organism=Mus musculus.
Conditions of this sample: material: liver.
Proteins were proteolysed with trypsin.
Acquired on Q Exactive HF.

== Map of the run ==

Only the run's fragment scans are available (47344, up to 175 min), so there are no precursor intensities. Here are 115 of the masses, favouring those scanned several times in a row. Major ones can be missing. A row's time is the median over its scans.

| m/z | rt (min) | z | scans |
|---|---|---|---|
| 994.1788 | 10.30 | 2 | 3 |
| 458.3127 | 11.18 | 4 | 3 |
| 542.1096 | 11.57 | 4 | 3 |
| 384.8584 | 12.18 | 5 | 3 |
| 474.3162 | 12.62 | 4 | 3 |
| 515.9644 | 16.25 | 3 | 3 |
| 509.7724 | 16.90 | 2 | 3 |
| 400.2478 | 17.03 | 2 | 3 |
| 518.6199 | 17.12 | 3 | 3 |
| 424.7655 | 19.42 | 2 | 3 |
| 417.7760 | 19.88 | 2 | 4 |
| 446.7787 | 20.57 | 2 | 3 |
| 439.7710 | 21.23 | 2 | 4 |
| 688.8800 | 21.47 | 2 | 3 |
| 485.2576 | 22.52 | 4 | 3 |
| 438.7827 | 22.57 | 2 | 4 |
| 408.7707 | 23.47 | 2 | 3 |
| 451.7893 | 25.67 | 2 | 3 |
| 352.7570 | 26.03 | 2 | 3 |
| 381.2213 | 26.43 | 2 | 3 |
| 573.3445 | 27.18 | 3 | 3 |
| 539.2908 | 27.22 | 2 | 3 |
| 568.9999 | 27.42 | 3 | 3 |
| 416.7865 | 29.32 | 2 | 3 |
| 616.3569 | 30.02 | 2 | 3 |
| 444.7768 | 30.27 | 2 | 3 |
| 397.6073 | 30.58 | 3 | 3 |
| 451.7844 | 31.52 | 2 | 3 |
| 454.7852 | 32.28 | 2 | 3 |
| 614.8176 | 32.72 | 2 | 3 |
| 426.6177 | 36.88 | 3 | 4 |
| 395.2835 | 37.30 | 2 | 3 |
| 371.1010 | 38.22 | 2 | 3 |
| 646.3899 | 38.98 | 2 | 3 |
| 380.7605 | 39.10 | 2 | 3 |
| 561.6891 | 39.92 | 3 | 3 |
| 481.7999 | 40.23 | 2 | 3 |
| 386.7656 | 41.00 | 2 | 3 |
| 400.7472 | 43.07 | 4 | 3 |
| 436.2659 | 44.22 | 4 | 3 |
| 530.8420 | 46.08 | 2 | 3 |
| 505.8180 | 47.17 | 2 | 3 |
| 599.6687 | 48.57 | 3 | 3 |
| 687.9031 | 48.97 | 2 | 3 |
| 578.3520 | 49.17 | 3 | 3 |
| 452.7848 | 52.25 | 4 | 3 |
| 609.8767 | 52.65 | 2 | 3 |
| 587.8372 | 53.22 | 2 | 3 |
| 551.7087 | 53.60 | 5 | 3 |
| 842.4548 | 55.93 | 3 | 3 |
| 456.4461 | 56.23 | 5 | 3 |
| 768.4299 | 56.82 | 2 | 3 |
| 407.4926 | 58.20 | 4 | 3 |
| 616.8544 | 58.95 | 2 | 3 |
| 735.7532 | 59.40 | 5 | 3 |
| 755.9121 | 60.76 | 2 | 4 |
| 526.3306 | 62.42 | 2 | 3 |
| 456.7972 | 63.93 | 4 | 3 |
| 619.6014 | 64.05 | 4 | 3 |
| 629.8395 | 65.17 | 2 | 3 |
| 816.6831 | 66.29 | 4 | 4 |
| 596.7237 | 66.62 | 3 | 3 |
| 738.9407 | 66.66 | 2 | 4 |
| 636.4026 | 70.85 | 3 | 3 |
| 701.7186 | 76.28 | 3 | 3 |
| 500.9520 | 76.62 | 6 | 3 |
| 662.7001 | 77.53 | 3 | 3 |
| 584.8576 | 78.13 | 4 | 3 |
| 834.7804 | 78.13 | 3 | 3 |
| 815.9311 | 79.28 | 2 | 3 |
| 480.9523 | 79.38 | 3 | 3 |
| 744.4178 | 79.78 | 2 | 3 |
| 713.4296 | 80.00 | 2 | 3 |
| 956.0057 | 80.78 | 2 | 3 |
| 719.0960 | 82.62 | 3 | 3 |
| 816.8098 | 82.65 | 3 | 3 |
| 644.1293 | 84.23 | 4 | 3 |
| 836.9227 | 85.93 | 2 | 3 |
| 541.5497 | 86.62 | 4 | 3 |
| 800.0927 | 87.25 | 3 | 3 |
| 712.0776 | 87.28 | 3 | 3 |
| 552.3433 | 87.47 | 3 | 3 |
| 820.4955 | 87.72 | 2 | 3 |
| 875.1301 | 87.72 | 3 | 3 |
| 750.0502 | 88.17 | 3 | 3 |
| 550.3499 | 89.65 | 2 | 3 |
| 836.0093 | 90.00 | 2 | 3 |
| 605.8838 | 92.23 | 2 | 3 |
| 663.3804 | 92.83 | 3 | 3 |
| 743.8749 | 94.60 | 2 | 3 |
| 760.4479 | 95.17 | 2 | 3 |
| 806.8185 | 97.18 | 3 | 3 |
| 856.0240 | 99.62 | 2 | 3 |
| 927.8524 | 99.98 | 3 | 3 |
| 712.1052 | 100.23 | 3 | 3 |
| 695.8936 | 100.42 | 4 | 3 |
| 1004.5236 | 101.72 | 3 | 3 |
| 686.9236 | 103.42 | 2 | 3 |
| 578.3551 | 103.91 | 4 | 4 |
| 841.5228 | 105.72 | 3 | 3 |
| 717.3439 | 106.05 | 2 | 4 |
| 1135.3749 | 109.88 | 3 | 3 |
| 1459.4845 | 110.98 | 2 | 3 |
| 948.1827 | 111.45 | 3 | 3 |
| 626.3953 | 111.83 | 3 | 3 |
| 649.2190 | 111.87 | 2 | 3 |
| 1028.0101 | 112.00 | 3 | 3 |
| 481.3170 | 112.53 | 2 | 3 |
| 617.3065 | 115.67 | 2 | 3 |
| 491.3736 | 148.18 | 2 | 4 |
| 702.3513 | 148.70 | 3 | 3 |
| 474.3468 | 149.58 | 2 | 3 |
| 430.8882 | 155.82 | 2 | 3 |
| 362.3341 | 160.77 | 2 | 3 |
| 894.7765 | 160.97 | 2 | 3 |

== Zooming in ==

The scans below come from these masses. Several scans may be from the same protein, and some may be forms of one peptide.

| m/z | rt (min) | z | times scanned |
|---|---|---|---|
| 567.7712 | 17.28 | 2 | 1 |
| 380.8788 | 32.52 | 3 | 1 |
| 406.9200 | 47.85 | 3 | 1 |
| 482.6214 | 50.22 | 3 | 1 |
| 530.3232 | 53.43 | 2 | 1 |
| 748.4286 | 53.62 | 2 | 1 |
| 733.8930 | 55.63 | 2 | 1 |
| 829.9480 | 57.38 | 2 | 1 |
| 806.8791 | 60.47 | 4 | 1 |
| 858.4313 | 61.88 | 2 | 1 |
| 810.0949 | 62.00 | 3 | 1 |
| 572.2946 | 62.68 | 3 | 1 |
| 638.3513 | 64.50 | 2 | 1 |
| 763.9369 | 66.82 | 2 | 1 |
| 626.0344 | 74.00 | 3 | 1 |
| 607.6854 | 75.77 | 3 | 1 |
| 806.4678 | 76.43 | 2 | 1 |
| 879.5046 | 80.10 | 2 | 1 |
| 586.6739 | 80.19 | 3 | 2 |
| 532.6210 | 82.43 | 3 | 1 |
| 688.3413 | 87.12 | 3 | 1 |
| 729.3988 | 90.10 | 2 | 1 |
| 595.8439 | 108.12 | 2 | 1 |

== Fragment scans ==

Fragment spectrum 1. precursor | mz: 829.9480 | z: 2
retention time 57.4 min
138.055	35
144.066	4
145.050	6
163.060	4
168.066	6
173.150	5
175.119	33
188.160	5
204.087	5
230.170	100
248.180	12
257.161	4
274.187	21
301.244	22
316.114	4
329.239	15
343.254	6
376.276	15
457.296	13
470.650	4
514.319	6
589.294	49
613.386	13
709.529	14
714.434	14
Putative IDs: {"[TMT6plex]-VQGVTLQDGEEVR": 0.99}
Protein: Pyridine nucleotide-disulfide oxidoreductase domain-containing protein 2 (Pyroxd2, B9EIT1)
Labelled peaks: 175.119 -> y1; 230.170 -> whole tag; 257.161 -> y2-NH3; 274.187 -> y2; 301.244 -> a1; 316.114 -> internal GEE; 329.239 -> b1; 457.296 -> b2; 514.319 -> b3; 589.294 -> y5; 613.386 -> b4; 714.434 -> b5

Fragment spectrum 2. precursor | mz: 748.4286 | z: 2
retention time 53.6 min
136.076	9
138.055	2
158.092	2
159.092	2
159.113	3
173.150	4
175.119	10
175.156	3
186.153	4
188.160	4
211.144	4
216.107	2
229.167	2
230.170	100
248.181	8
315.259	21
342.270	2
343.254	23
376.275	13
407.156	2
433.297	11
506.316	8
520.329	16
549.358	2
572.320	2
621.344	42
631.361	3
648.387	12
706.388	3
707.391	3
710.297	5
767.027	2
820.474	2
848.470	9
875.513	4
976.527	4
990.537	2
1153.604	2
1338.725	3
Putative IDs: {"[TMT6plex]-IYDQVQSGK[TMT6plex]": 0.99}
Protein: Peroxisomal acyl-coenzyme A oxidase 1 (Acox1, Q9R0H0)
Labelled peaks: 136.076 -> immonium Y; 230.170 -> whole tag; 315.259 -> a1; 343.254 -> b1; 376.275 -> y1; 407.156 -> internal YDQ; 433.297 -> y2; 506.316 -> b2; 520.329 -> y3; 621.344 -> b3; 631.361 -> y4-NH3; 648.387 -> y4; 820.474 -> a5; 848.470 -> b5; 875.513 -> y6; 976.527 -> b6; 990.537 -> y7; 1153.604 -> y8

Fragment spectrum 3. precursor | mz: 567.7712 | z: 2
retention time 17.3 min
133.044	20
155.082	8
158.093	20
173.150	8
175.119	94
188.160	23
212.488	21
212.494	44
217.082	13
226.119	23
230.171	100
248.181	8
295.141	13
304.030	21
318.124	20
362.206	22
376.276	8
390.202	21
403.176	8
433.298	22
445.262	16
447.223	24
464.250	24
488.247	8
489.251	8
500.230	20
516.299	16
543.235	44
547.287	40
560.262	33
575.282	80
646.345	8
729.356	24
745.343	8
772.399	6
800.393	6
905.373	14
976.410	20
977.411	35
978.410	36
Putative IDs: {"[TMT6plex]-C[Carbamidomethyl]GQPGAC[Carbamidomethyl]R": 0.99}
Protein: Solute carrier organic anion transporter family member 1A1 (Slco1a1, Q9QXZ6)
Labelled peaks: 133.044 -> immonium C(cam); 155.082 -> internal PG; 158.093 -> y1-NH3; 175.119 -> y1; 226.119 -> internal QP; 230.171 -> whole tag; 318.124 -> y2-NH3; 362.206 -> a1; 390.202 -> b1; 447.223 -> b2; 543.235 -> y5-NH3; 547.287 -> a3; 560.262 -> y5; 575.282 -> b3; 729.356 -> b5; 745.343 -> y7; 772.399 -> a6; 800.393 -> b6

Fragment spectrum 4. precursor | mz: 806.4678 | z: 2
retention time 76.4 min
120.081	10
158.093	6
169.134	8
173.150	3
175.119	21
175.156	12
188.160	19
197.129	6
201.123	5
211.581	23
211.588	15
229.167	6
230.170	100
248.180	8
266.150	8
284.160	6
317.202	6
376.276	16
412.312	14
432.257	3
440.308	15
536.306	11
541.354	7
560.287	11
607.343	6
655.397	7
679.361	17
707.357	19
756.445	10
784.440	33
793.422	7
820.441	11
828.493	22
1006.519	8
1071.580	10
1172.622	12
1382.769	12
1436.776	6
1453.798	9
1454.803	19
Putative IDs: {"[TMT6plex]-PLTGGEPVSLGSLR": 0.90}
Protein: Glutathione peroxidase 1 (Gpx1, P11352)
Labelled peaks: 158.093 -> y1-NH3; 175.119 -> y1; 230.170 -> whole tag; 266.150 -> internal PVS-H2O; 284.160 -> internal PVS; 412.312 -> a2; 432.257 -> y4; 440.308 -> b2; 541.354 -> b3; 655.397 -> b5; 756.445 -> a6; 784.440 -> b6; 828.493 -> y8; 1071.580 -> y11; 1172.622 -> y12

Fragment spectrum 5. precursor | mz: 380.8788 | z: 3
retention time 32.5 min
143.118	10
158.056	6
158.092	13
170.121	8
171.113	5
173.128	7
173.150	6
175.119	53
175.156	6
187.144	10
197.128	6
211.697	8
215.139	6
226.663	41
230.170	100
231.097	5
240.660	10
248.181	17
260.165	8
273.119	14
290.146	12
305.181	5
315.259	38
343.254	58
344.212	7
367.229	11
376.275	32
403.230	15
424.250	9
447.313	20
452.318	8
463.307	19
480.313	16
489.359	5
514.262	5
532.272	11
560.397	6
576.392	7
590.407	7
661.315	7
Putative IDs: {"[TMT6plex]-LHEEIDR": 0.99}
Protein: Cytochrome P450 2E1 (Cyp2e1, Q05421)
Labelled peaks: 158.092 -> y1-NH3; 175.119 -> y1; 230.170 -> whole tag; 240.660 -> b2 2+; 273.119 -> y2-NH3; 290.146 -> y2; 305.181 -> b3 2+; 315.259 -> a1; 343.254 -> b1; 403.230 -> y3; 452.318 -> a2; 480.313 -> b2; 514.262 -> y4-H2O; 532.272 -> y4; 661.315 -> y5

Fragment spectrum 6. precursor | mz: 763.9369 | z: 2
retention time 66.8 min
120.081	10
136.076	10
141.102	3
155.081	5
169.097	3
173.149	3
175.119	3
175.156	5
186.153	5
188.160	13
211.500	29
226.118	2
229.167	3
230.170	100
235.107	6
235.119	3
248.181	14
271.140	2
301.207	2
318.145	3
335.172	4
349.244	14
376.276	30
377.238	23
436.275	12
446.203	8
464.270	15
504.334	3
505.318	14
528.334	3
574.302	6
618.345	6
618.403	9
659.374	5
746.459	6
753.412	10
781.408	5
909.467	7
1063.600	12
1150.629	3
Putative IDs: {"[TMT6plex]-FSPGYQIEK[TMT6plex]": 0.99}
Protein: UDP-glucuronosyltransferase 2B17 (Ugt2b17, P17717)
Labelled peaks: 120.081 -> immonium F; 136.076 -> immonium Y; 155.081 -> internal PG; 230.170 -> whole tag; 318.145 -> internal PGY; 349.244 -> a1; 376.276 -> y1; 377.238 -> b1; 436.275 -> a2; 446.203 -> internal PGYQ; 464.270 -> b2; 505.318 -> y2; 618.345 -> b4; 618.403 -> y3; 746.459 -> y4; 753.412 -> a5; 781.408 -> b5; 909.467 -> b6; 1063.600 -> y7; 1150.629 -> y8

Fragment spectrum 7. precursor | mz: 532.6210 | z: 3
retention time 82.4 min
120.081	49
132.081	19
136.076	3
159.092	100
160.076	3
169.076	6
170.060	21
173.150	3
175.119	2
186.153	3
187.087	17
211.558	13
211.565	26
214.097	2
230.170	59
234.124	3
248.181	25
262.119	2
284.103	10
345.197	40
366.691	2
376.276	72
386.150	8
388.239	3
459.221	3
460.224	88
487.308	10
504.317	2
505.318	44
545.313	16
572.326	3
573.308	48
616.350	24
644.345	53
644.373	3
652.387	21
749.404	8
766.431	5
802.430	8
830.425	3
Putative IDs: {"[TMT6plex]-N[Deamidated]DIAWNFEK[TMT6plex]": 0.99}
Protein: Glutathione peroxidase 1 (Gpx1, P11352)
Labelled peaks: 120.081 -> immonium F; 159.092 -> immonium W; 230.170 -> whole tag; 234.124 -> internal NF-CO; 262.119 -> internal NF; 345.197 -> b1; 376.276 -> y1; 460.224 -> b2; 487.308 -> y2-H2O; 505.318 -> y2; 545.313 -> a3; 573.308 -> b3; 616.350 -> a4; 644.345 -> b4; 652.387 -> y3; 749.404 -> y4-NH3; 766.431 -> y4; 802.430 -> a5; 830.425 -> b5

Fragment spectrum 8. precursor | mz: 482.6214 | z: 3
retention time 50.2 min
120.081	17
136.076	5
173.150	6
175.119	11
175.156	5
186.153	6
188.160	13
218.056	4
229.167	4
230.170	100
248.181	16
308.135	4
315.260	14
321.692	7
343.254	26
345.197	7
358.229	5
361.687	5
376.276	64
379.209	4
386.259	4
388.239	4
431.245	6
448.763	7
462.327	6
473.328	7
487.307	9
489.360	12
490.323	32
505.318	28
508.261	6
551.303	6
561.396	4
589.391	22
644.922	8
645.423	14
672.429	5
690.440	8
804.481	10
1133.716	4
Putative IDs: {"[TMT6plex]-LFVTNHEK[TMT6plex]": 0.99}
Protein: Mannose-binding protein A (Mbl1, P39039)
Labelled peaks: 120.081 -> immonium F; 230.170 -> whole tag; 315.260 -> a1; 321.692 -> y3 2+; 343.254 -> b1; 376.276 -> y1; 462.327 -> a2; 487.307 -> y2-H2O; 490.323 -> b2; 505.318 -> y2; 561.396 -> a3; 589.391 -> b3; 672.429 -> b4-H2O; 690.440 -> b4; 804.481 -> b5

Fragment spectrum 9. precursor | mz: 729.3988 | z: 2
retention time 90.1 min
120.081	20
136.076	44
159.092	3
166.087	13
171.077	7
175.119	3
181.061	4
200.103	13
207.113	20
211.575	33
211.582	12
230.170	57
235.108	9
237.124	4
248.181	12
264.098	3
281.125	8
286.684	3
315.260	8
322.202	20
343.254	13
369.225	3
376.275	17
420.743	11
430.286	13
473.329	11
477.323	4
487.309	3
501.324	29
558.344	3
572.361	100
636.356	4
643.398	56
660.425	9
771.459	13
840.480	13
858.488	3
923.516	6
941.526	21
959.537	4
Putative IDs: {"[TMT6plex]-LSAAAQSTVYAF": 0.99}
Protein: Glutathione peroxidase 1 (Gpx1, P11352)
Labelled peaks: 120.081 -> immonium F; 136.076 -> immonium Y; 166.087 -> y1; 200.103 -> internal AQ; 207.113 -> internal YA-CO; 230.170 -> whole tag; 235.108 -> internal YA; 237.124 -> y2; 315.260 -> a1; 343.254 -> b1; 430.286 -> b2; 473.329 -> a3; 501.324 -> b3; 572.361 -> b4; 643.398 -> b5; 771.459 -> b6; 840.480 -> b7-H2O; 858.488 -> b7; 941.526 -> b8-H2O; 959.537 -> b8

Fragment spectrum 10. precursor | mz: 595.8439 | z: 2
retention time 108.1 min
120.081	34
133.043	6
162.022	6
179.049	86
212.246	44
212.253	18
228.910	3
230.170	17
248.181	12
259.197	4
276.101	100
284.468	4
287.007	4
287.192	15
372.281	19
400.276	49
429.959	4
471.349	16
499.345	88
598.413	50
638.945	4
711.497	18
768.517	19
Putative IDs: {"[TMT6plex]-GLVVLGFPC[Carbamidomethyl]": 0.99}
Protein: Glutathione peroxidase 1 (Gpx1, P11352)
Labelled peaks: 120.081 -> immonium F; 133.043 -> immonium C(cam); 179.049 -> y1; 230.170 -> whole tag; 259.197 -> a1; 276.101 -> y2; 287.192 -> b1; 372.281 -> a2; 400.276 -> b2; 471.349 -> a3; 499.345 -> b3; 598.413 -> b4; 711.497 -> b5; 768.517 -> b6

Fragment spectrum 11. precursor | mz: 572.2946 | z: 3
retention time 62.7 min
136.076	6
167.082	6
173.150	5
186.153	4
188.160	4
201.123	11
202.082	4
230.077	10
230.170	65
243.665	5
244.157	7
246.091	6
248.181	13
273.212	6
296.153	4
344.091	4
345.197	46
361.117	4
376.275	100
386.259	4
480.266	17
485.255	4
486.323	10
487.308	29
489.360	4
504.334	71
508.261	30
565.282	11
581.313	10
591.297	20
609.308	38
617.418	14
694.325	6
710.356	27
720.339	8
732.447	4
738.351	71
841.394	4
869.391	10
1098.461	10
Putative IDs: {"[TMT6plex]-DYTEMNDLQK[TMT6plex]": 0.99}
Protein: Glutathione peroxidase 1 (Gpx1, P11352)
Labelled peaks: 136.076 -> immonium Y; 202.082 -> internal ND-CO; 230.077 -> internal ND; 230.170 -> whole tag; 244.157 -> y2-NH3 2+; 246.091 -> internal MN; 345.197 -> b1; 361.117 -> internal MND; 376.275 -> y1; 480.266 -> a2; 486.323 -> y2-H2O; 487.308 -> y2-NH3; 504.334 -> y2; 508.261 -> b2; 581.313 -> a3; 591.297 -> b3-H2O; 609.308 -> b3; 617.418 -> y3; 710.356 -> a4; 720.339 -> b4-H2O; 732.447 -> y4; 738.351 -> b4; 841.394 -> a5; 869.391 -> b5; 1098.461 -> b7

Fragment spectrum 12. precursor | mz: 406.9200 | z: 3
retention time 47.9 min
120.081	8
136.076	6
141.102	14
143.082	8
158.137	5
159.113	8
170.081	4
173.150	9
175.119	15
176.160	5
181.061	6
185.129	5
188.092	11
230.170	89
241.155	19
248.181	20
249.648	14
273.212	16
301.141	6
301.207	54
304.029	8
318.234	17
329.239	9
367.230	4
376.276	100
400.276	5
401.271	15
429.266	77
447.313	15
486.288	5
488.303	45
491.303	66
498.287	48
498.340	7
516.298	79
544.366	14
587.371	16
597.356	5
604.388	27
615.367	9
Putative IDs: {"[TMT6plex]-AQSVIDK[TMT6plex]": 0.98}
Protein: a variant or close relative of Apolipoprotein A-I (Apoa1, Q00623)
Labelled peaks: 230.170 -> whole tag; 273.212 -> a1; 301.207 -> b1; 376.276 -> y1; 401.271 -> a2; 429.266 -> b2; 488.303 -> a3; 491.303 -> y2; 498.287 -> b3-H2O; 516.298 -> b3; 587.371 -> a4; 597.356 -> b4-H2O; 604.388 -> y3; 615.367 -> b4

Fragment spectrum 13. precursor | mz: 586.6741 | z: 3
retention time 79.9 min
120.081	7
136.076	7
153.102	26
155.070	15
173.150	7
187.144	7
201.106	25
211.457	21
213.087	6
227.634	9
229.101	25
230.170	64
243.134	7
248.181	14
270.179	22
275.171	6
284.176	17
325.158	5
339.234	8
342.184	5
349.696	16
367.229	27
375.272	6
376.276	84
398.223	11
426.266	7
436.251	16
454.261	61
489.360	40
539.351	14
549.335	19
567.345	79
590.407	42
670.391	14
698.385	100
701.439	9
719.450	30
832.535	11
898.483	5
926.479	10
Putative IDs: {"[TMT6plex]-HSLMPMLETLK[TMT6plex]": 0.99}
Protein: Apolipoprotein A-I (Apoa1, Q00623)
Labelled peaks: 201.106 -> internal MP-CO; 227.634 -> b2 2+; 229.101 -> internal MP; 230.170 -> whole tag; 243.134 -> internal LE; 275.171 -> b3-H2O 2+; 284.176 -> b3 2+; 339.234 -> a1; 342.184 -> internal LMP; 349.696 -> b4 2+; 367.229 -> b1; 376.276 -> y1; 398.223 -> b5 2+; 426.266 -> a2; 436.251 -> b2-H2O; 454.261 -> b2; 489.360 -> y2; 539.351 -> a3; 549.335 -> b3-H2O; 567.345 -> b3; 590.407 -> y3; 670.391 -> a4; 698.385 -> b4; 701.439 -> y4-H2O; 719.450 -> y4; 832.535 -> y5; 898.483 -> a6; 926.479 -> b6

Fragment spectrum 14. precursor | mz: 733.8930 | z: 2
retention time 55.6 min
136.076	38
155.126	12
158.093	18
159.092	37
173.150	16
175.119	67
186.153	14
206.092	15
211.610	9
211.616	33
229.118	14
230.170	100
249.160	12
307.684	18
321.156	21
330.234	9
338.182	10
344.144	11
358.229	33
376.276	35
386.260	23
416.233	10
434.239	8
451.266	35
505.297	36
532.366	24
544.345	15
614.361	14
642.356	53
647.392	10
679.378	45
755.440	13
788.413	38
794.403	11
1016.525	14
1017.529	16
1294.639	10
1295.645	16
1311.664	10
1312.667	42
Putative IDs: {"WK[TMT6plex]EDVELYR": 0.99}
Protein: Apolipoprotein A-I (Apoa1, Q00623)
Labelled peaks: 136.076 -> immonium Y; 158.093 -> y1-NH3; 159.092 -> immonium W; 175.119 -> y1; 230.170 -> whole tag; 321.156 -> y2-NH3; 338.182 -> y2; 344.144 -> internal EDV; 434.239 -> y3-NH3; 451.266 -> y3; 544.345 -> b2; 679.378 -> y5; 788.413 -> b4; 794.403 -> y6; 1016.525 -> b6; 1017.529 -> b6 13C

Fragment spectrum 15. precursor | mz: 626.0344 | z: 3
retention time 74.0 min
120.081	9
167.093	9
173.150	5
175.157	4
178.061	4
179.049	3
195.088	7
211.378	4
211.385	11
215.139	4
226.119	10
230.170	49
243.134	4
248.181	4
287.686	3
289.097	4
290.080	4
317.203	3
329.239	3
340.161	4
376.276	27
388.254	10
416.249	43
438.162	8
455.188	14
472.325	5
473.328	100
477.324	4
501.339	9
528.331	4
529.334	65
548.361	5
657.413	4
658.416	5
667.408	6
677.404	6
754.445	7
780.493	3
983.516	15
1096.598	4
Putative IDs: {"[TMT6plex]-WLPQNDLLGHPK[TMT6plex]": 0.50, "[TMT6plex]-WIPQNDLLGHPK[TMT6plex]": 0.50}
Mass alone cannot separate the I and L versions.
Protein: UDP-glucuronosyltransferase 2B17 (Ugt2b17, P17717) (or a close relative)
Labelled peaks (first sequence): 167.093 -> internal GH-CO; 195.088 -> internal GH; 226.119 -> internal PQ; 230.170 -> whole tag; 340.161 -> internal PQN; 376.276 -> y1; 388.254 -> a1; 416.249 -> b1; 455.188 -> internal PQND; 473.328 -> y2; 501.339 -> a2; 529.334 -> b2; 667.408 -> y4; 754.445 -> b4; 780.493 -> y5; 983.516 -> b6; 1096.598 -> b7

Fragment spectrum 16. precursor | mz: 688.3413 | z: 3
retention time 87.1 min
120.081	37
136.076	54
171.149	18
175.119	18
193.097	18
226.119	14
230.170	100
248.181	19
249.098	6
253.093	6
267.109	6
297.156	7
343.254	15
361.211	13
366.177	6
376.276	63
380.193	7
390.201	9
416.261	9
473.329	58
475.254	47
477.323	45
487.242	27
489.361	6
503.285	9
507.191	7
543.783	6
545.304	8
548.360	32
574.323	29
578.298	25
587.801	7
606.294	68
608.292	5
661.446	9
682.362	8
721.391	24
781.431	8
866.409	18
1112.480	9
Putative IDs: {"[TMT6plex]-MNMPYMDAVVHEIQR": 0.99}
Protein: Cytochrome P450 2E1 (Cyp2e1, Q05421)
Labelled peaks: 136.076 -> immonium Y; 175.119 -> y1; 230.170 -> whole tag; 361.211 -> b1; 366.177 -> internal VHE; 380.193 -> internal HEI; 416.261 -> y3; 475.254 -> b2; 507.191 -> internal PYMD; 545.304 -> y4; 578.298 -> a3; 606.294 -> b3; 682.362 -> y5; 781.431 -> y6; 866.409 -> b5; 1112.480 -> b7

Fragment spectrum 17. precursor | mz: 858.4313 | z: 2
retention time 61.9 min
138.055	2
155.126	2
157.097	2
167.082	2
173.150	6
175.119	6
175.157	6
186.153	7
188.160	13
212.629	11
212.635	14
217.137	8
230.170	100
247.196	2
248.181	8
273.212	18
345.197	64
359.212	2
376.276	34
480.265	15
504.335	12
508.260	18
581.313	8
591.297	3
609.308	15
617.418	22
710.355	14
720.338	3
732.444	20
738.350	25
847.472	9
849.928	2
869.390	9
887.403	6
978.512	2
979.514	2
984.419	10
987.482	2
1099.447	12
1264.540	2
Against scan 11, this peptide measures about 0.99 Da heavier. Recurring here: scan 11's b2, b3, b4, b5, y1, y2, y3 and y4. Moved by the same mass: scan 11's b7 to 1099.447.
Putative IDs: {"[TMT6plex]-DYTEMN[Deamidated]DLQK[TMT6plex]": 0.99}
Protein: Glutathione peroxidase 1 (Gpx1, P11352)
Labelled peaks: 230.170 -> whole tag; 345.197 -> b1; 376.276 -> y1; 480.265 -> a2; 504.335 -> y2; 508.260 -> b2; 581.313 -> a3; 591.297 -> b3-H2O; 609.308 -> b3; 617.418 -> y3; 710.355 -> a4; 720.338 -> b4-H2O; 732.444 -> y4; 738.350 -> b4; 847.472 -> y5; 869.390 -> b5; 978.512 -> y6; 979.514 -> y6 13C; 984.419 -> b6; 1099.447 -> b7

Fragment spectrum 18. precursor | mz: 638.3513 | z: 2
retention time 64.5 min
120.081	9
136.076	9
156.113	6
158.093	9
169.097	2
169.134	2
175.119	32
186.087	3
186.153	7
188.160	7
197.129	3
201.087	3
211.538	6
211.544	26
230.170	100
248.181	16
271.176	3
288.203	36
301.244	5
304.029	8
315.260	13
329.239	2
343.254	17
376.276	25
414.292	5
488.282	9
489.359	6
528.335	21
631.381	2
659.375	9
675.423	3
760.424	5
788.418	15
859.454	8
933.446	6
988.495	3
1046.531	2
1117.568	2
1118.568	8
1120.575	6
Putative IDs: {"[TMT6plex]-LANMEAEIR": 0.99}
Protein: Mannose-binding protein A (Mbl1, P39039)
Labelled peaks: 158.093 -> y1-NH3; 175.119 -> y1; 186.087 -> internal AN; 201.087 -> internal EA; 230.170 -> whole tag; 271.176 -> y2-NH3; 288.203 -> y2; 315.260 -> a1; 343.254 -> b1; 414.292 -> b2; 488.282 -> y4; 528.335 -> b3; 631.381 -> a4; 659.375 -> b4; 760.424 -> a5; 788.418 -> b5; 859.454 -> b6; 933.446 -> y8; 988.495 -> b7

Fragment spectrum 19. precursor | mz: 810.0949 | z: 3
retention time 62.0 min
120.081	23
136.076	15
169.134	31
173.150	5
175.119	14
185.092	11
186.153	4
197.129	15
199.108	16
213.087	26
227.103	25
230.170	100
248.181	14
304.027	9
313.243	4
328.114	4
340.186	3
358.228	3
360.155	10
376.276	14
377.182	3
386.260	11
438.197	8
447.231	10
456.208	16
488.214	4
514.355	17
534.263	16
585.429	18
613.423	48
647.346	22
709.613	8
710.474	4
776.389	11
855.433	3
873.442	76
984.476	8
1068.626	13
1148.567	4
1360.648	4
Putative IDs: {"VGVK[TMT6plex]PVGSDPDFQPELSGAGSR": 0.90}
Protein: Thioredoxin-like protein 1 (Txnl1, Q8CDN6)
Labelled peaks: 120.081 -> immonium F; 175.119 -> y1; 230.170 -> whole tag; 328.114 -> internal DPD; 340.186 -> internal PEL; 360.155 -> internal PDF; 447.231 -> y5; 456.208 -> internal PVGSD; 488.214 -> internal PDFQ; 514.355 -> internal GVK[TMT6plex]; 534.263 -> y6; 585.429 -> a4; 613.423 -> b4; 647.346 -> y7; 710.474 -> b5; 776.389 -> y8; 855.433 -> y9-H2O; 873.442 -> y9; 984.476 -> y10-NH3; 1068.626 -> b9; 1148.567 -> y11; 1360.648 -> y13

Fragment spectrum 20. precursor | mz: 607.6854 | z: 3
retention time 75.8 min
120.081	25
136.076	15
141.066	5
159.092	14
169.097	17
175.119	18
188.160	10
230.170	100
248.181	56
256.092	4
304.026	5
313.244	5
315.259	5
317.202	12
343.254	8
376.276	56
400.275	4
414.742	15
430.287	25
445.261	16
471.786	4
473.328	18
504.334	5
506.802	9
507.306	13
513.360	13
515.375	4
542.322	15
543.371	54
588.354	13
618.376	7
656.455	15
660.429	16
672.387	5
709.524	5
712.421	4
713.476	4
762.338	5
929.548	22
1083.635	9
Putative IDs: {"[TMT6plex]-SLLLGTDMAANQK[TMT6plex] picked at isotope +1": 0.99}
Protein: Pyridine nucleotide-disulfide oxidoreductase domain-containing protein 2 (Pyroxd2, B9EIT1)
Labelled peaks: 230.170 -> whole tag; 317.202 -> b1; 376.276 -> y1; 430.287 -> b2; 504.334 -> y2; 515.375 -> a3; 543.371 -> b3; 618.376 -> y3; 656.455 -> b4; 672.387 -> y4-NH3; 713.476 -> b5; 929.548 -> b7

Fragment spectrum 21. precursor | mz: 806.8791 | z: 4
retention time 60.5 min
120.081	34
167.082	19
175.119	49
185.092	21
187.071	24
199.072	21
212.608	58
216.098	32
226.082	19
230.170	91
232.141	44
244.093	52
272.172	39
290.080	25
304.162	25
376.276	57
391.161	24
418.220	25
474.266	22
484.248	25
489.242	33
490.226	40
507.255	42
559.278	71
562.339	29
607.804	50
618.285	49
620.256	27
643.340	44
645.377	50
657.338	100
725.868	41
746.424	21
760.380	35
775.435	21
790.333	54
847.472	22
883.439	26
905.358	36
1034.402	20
Putative IDs: {"[TMT6plex]-FPDREENPVHSVEPSIQEN[Deamidated]GDEAGEGR": 0.40, "another sequence or form": 0.60}
Protein: Vigilin (Hdlbp, Q8VDJ3), if the peptide is right
Labelled peaks: 120.081 -> immonium F; 167.082 -> internal PS-H2O; 175.119 -> y1; 185.092 -> internal PS; 187.071 -> internal GE; 216.098 -> internal EN-CO; 226.082 -> internal EN-H2O; 230.170 -> whole tag; 232.141 -> y2; 244.093 -> internal EN; 484.248 -> b10 3+; 489.242 -> y5; 559.278 -> b7 2+; 607.804 -> b8 2+; 618.285 -> y6; 657.338 -> b9 2+; 725.868 -> b10 2+; 760.380 -> b11-H2O 2+; 790.333 -> y8; 883.439 -> b13 2+; 905.358 -> y9; 1034.402 -> y10

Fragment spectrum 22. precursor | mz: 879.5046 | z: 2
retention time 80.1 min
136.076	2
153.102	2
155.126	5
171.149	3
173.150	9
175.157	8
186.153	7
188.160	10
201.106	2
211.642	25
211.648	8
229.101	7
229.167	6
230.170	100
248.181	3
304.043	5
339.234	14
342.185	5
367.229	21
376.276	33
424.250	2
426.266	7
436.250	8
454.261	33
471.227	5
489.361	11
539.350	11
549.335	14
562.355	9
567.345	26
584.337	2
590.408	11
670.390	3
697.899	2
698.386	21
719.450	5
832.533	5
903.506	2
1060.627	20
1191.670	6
Same neutral mass as scan 13, in a different charge state and at about the same time. Shared peaks include scan 13's b2, b3, b4, y1, y2, y3, y4 and y5.
Putative IDs: {"[TMT6plex]-HSLMPMLETLK[TMT6plex]": 0.99}
Protein: Apolipoprotein A-I (Apoa1, Q00623)
Labelled peaks: 201.106 -> internal MP-CO; 229.101 -> internal MP; 230.170 -> whole tag; 339.234 -> a1; 342.185 -> internal LMP; 367.229 -> b1; 376.276 -> y1; 426.266 -> a2; 436.250 -> b2-H2O; 454.261 -> b2; 471.227 -> internal PMLE; 489.361 -> y2; 539.350 -> a3; 549.335 -> b3-H2O; 567.345 -> b3; 590.408 -> y3; 670.390 -> a4; 698.386 -> b4; 719.450 -> y4; 832.533 -> y5; 1060.627 -> y7; 1191.670 -> y8

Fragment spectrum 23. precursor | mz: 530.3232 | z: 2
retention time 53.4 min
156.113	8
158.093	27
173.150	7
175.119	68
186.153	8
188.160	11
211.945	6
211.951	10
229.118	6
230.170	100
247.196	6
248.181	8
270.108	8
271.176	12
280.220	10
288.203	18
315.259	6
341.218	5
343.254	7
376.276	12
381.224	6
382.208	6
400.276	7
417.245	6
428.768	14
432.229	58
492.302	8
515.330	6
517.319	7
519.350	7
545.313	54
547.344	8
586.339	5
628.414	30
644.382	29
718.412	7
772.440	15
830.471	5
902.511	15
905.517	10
Putative IDs: {"[TMT6plex]-SDIVQLR": 0.99}
Protein: Vigilin (Hdlbp, Q8VDJ3)
Labelled peaks: 158.093 -> y1-NH3; 175.119 -> y1; 229.118 -> internal DI; 230.170 -> whole tag; 271.176 -> y2-NH3; 288.203 -> y2; 341.218 -> internal IVQ; 432.229 -> b2; 515.330 -> y4; 517.319 -> a3; 545.313 -> b3; 628.414 -> y5; 644.382 -> b4; 772.440 -> b5

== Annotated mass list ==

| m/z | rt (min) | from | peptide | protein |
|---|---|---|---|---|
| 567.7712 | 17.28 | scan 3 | [TMT6plex]-C[Carbamidomethyl]GQPGAC[Carbamidomethyl]R | Slco1a1 |
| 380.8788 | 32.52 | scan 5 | [TMT6plex]-LHEEIDR | Cyp2e1 |
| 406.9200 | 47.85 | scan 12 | [TMT6plex]-AQSVIDK[TMT6plex] | a variant or close relative of Apoa1 |
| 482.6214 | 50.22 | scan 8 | [TMT6plex]-LFVTNHEK[TMT6plex] | Mbl1 |
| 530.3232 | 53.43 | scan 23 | [TMT6plex]-SDIVQLR | Hdlbp |
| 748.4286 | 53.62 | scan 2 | [TMT6plex]-IYDQVQSGK[TMT6plex] | Acox1 |
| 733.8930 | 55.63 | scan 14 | WK[TMT6plex]EDVELYR | Apoa1 |
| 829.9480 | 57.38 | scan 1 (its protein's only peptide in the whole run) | [TMT6plex]-VQGVTLQDGEEVR | Pyroxd2 (rests on one peptide) |
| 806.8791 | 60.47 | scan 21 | [TMT6plex]-FPDREENPVHSVEPSIQEN[Deamidated]GDEAGEGR (only a guess) | Hdlbp, if the peptide is right |
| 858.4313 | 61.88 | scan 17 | [TMT6plex]-DYTEMN[Deamidated]DLQK[TMT6plex] | Gpx1 |
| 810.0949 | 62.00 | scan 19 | VGVK[TMT6plex]PVGSDPDFQPELSGAGSR | Txnl1 |
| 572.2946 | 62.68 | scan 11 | [TMT6plex]-DYTEMNDLQK[TMT6plex] | Gpx1 |
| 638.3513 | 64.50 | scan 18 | [TMT6plex]-LANMEAEIR | Mbl1 |
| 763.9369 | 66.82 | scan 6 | [TMT6plex]-FSPGYQIEK[TMT6plex] | Ugt2b17 |
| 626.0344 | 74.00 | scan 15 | [TMT6plex]-WLPQNDLLGHPK[TMT6plex] (I or L uncertain) | Ugt2b17 (or a close relative) |
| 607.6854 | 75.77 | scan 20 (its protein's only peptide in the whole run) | [TMT6plex]-SLLLGTDMAANQK[TMT6plex] picked at isotope +1 | Pyroxd2 (rests on one peptide) |
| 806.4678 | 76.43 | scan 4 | [TMT6plex]-PLTGGEPVSLGSLR | Gpx1 |
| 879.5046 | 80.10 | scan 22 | [TMT6plex]-HSLMPMLETLK[TMT6plex] | Apoa1 |
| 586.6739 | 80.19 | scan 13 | [TMT6plex]-HSLMPMLETLK[TMT6plex] | Apoa1 |
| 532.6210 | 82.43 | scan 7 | [TMT6plex]-N[Deamidated]DIAWNFEK[TMT6plex] | Gpx1 |
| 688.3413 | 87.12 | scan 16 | [TMT6plex]-MNMPYMDAVVHEIQR | Cyp2e1 |
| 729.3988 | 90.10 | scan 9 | [TMT6plex]-LSAAAQSTVYAF | Gpx1 |
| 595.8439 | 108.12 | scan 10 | [TMT6plex]-GLVVLGFPC[Carbamidomethyl] | Gpx1 |

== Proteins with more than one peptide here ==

- Scans 1 and 20: 2 peptides of Pyridine nucleotide-disulfide oxidoreductase domain-containing protein 2 (Pyroxd2, B9EIT1). These scans cover residues 134-146 and 322-334 of its 581 residues.
- Scans 4, 7, 9, 10, 11 and 17: 5 peptides of Glutathione peroxidase 1 (Gpx1, P11352). These scans cover residues 6-17, 21-34, 53-62, 68-76 and 156-164 of its 201 residues.
- Scans 5 and 16: 2 peptides of Cytochrome P450 2E1 (Cyp2e1, Q05421). These scans cover residues 325-331 and 345-359 of its 493 residues.
- Scans 6 and 15: 2 peptides of UDP-glucuronosyltransferase 2B17 (Ugt2b17, P17717). These scans cover residues 175-183 and 357-368 of its 530 residues. 1 of the peptides could also come from a close relative.
- Scans 8 and 18: 2 peptides of Mannose-binding protein A (Mbl1, P39039). These scans cover residues 96-104 and 129-136 of its 239 residues.
- Scans 12, 13, 14 and 22: 3 peptides of Apolipoprotein A-I (Apoa1, Q00623) or of its close relatives.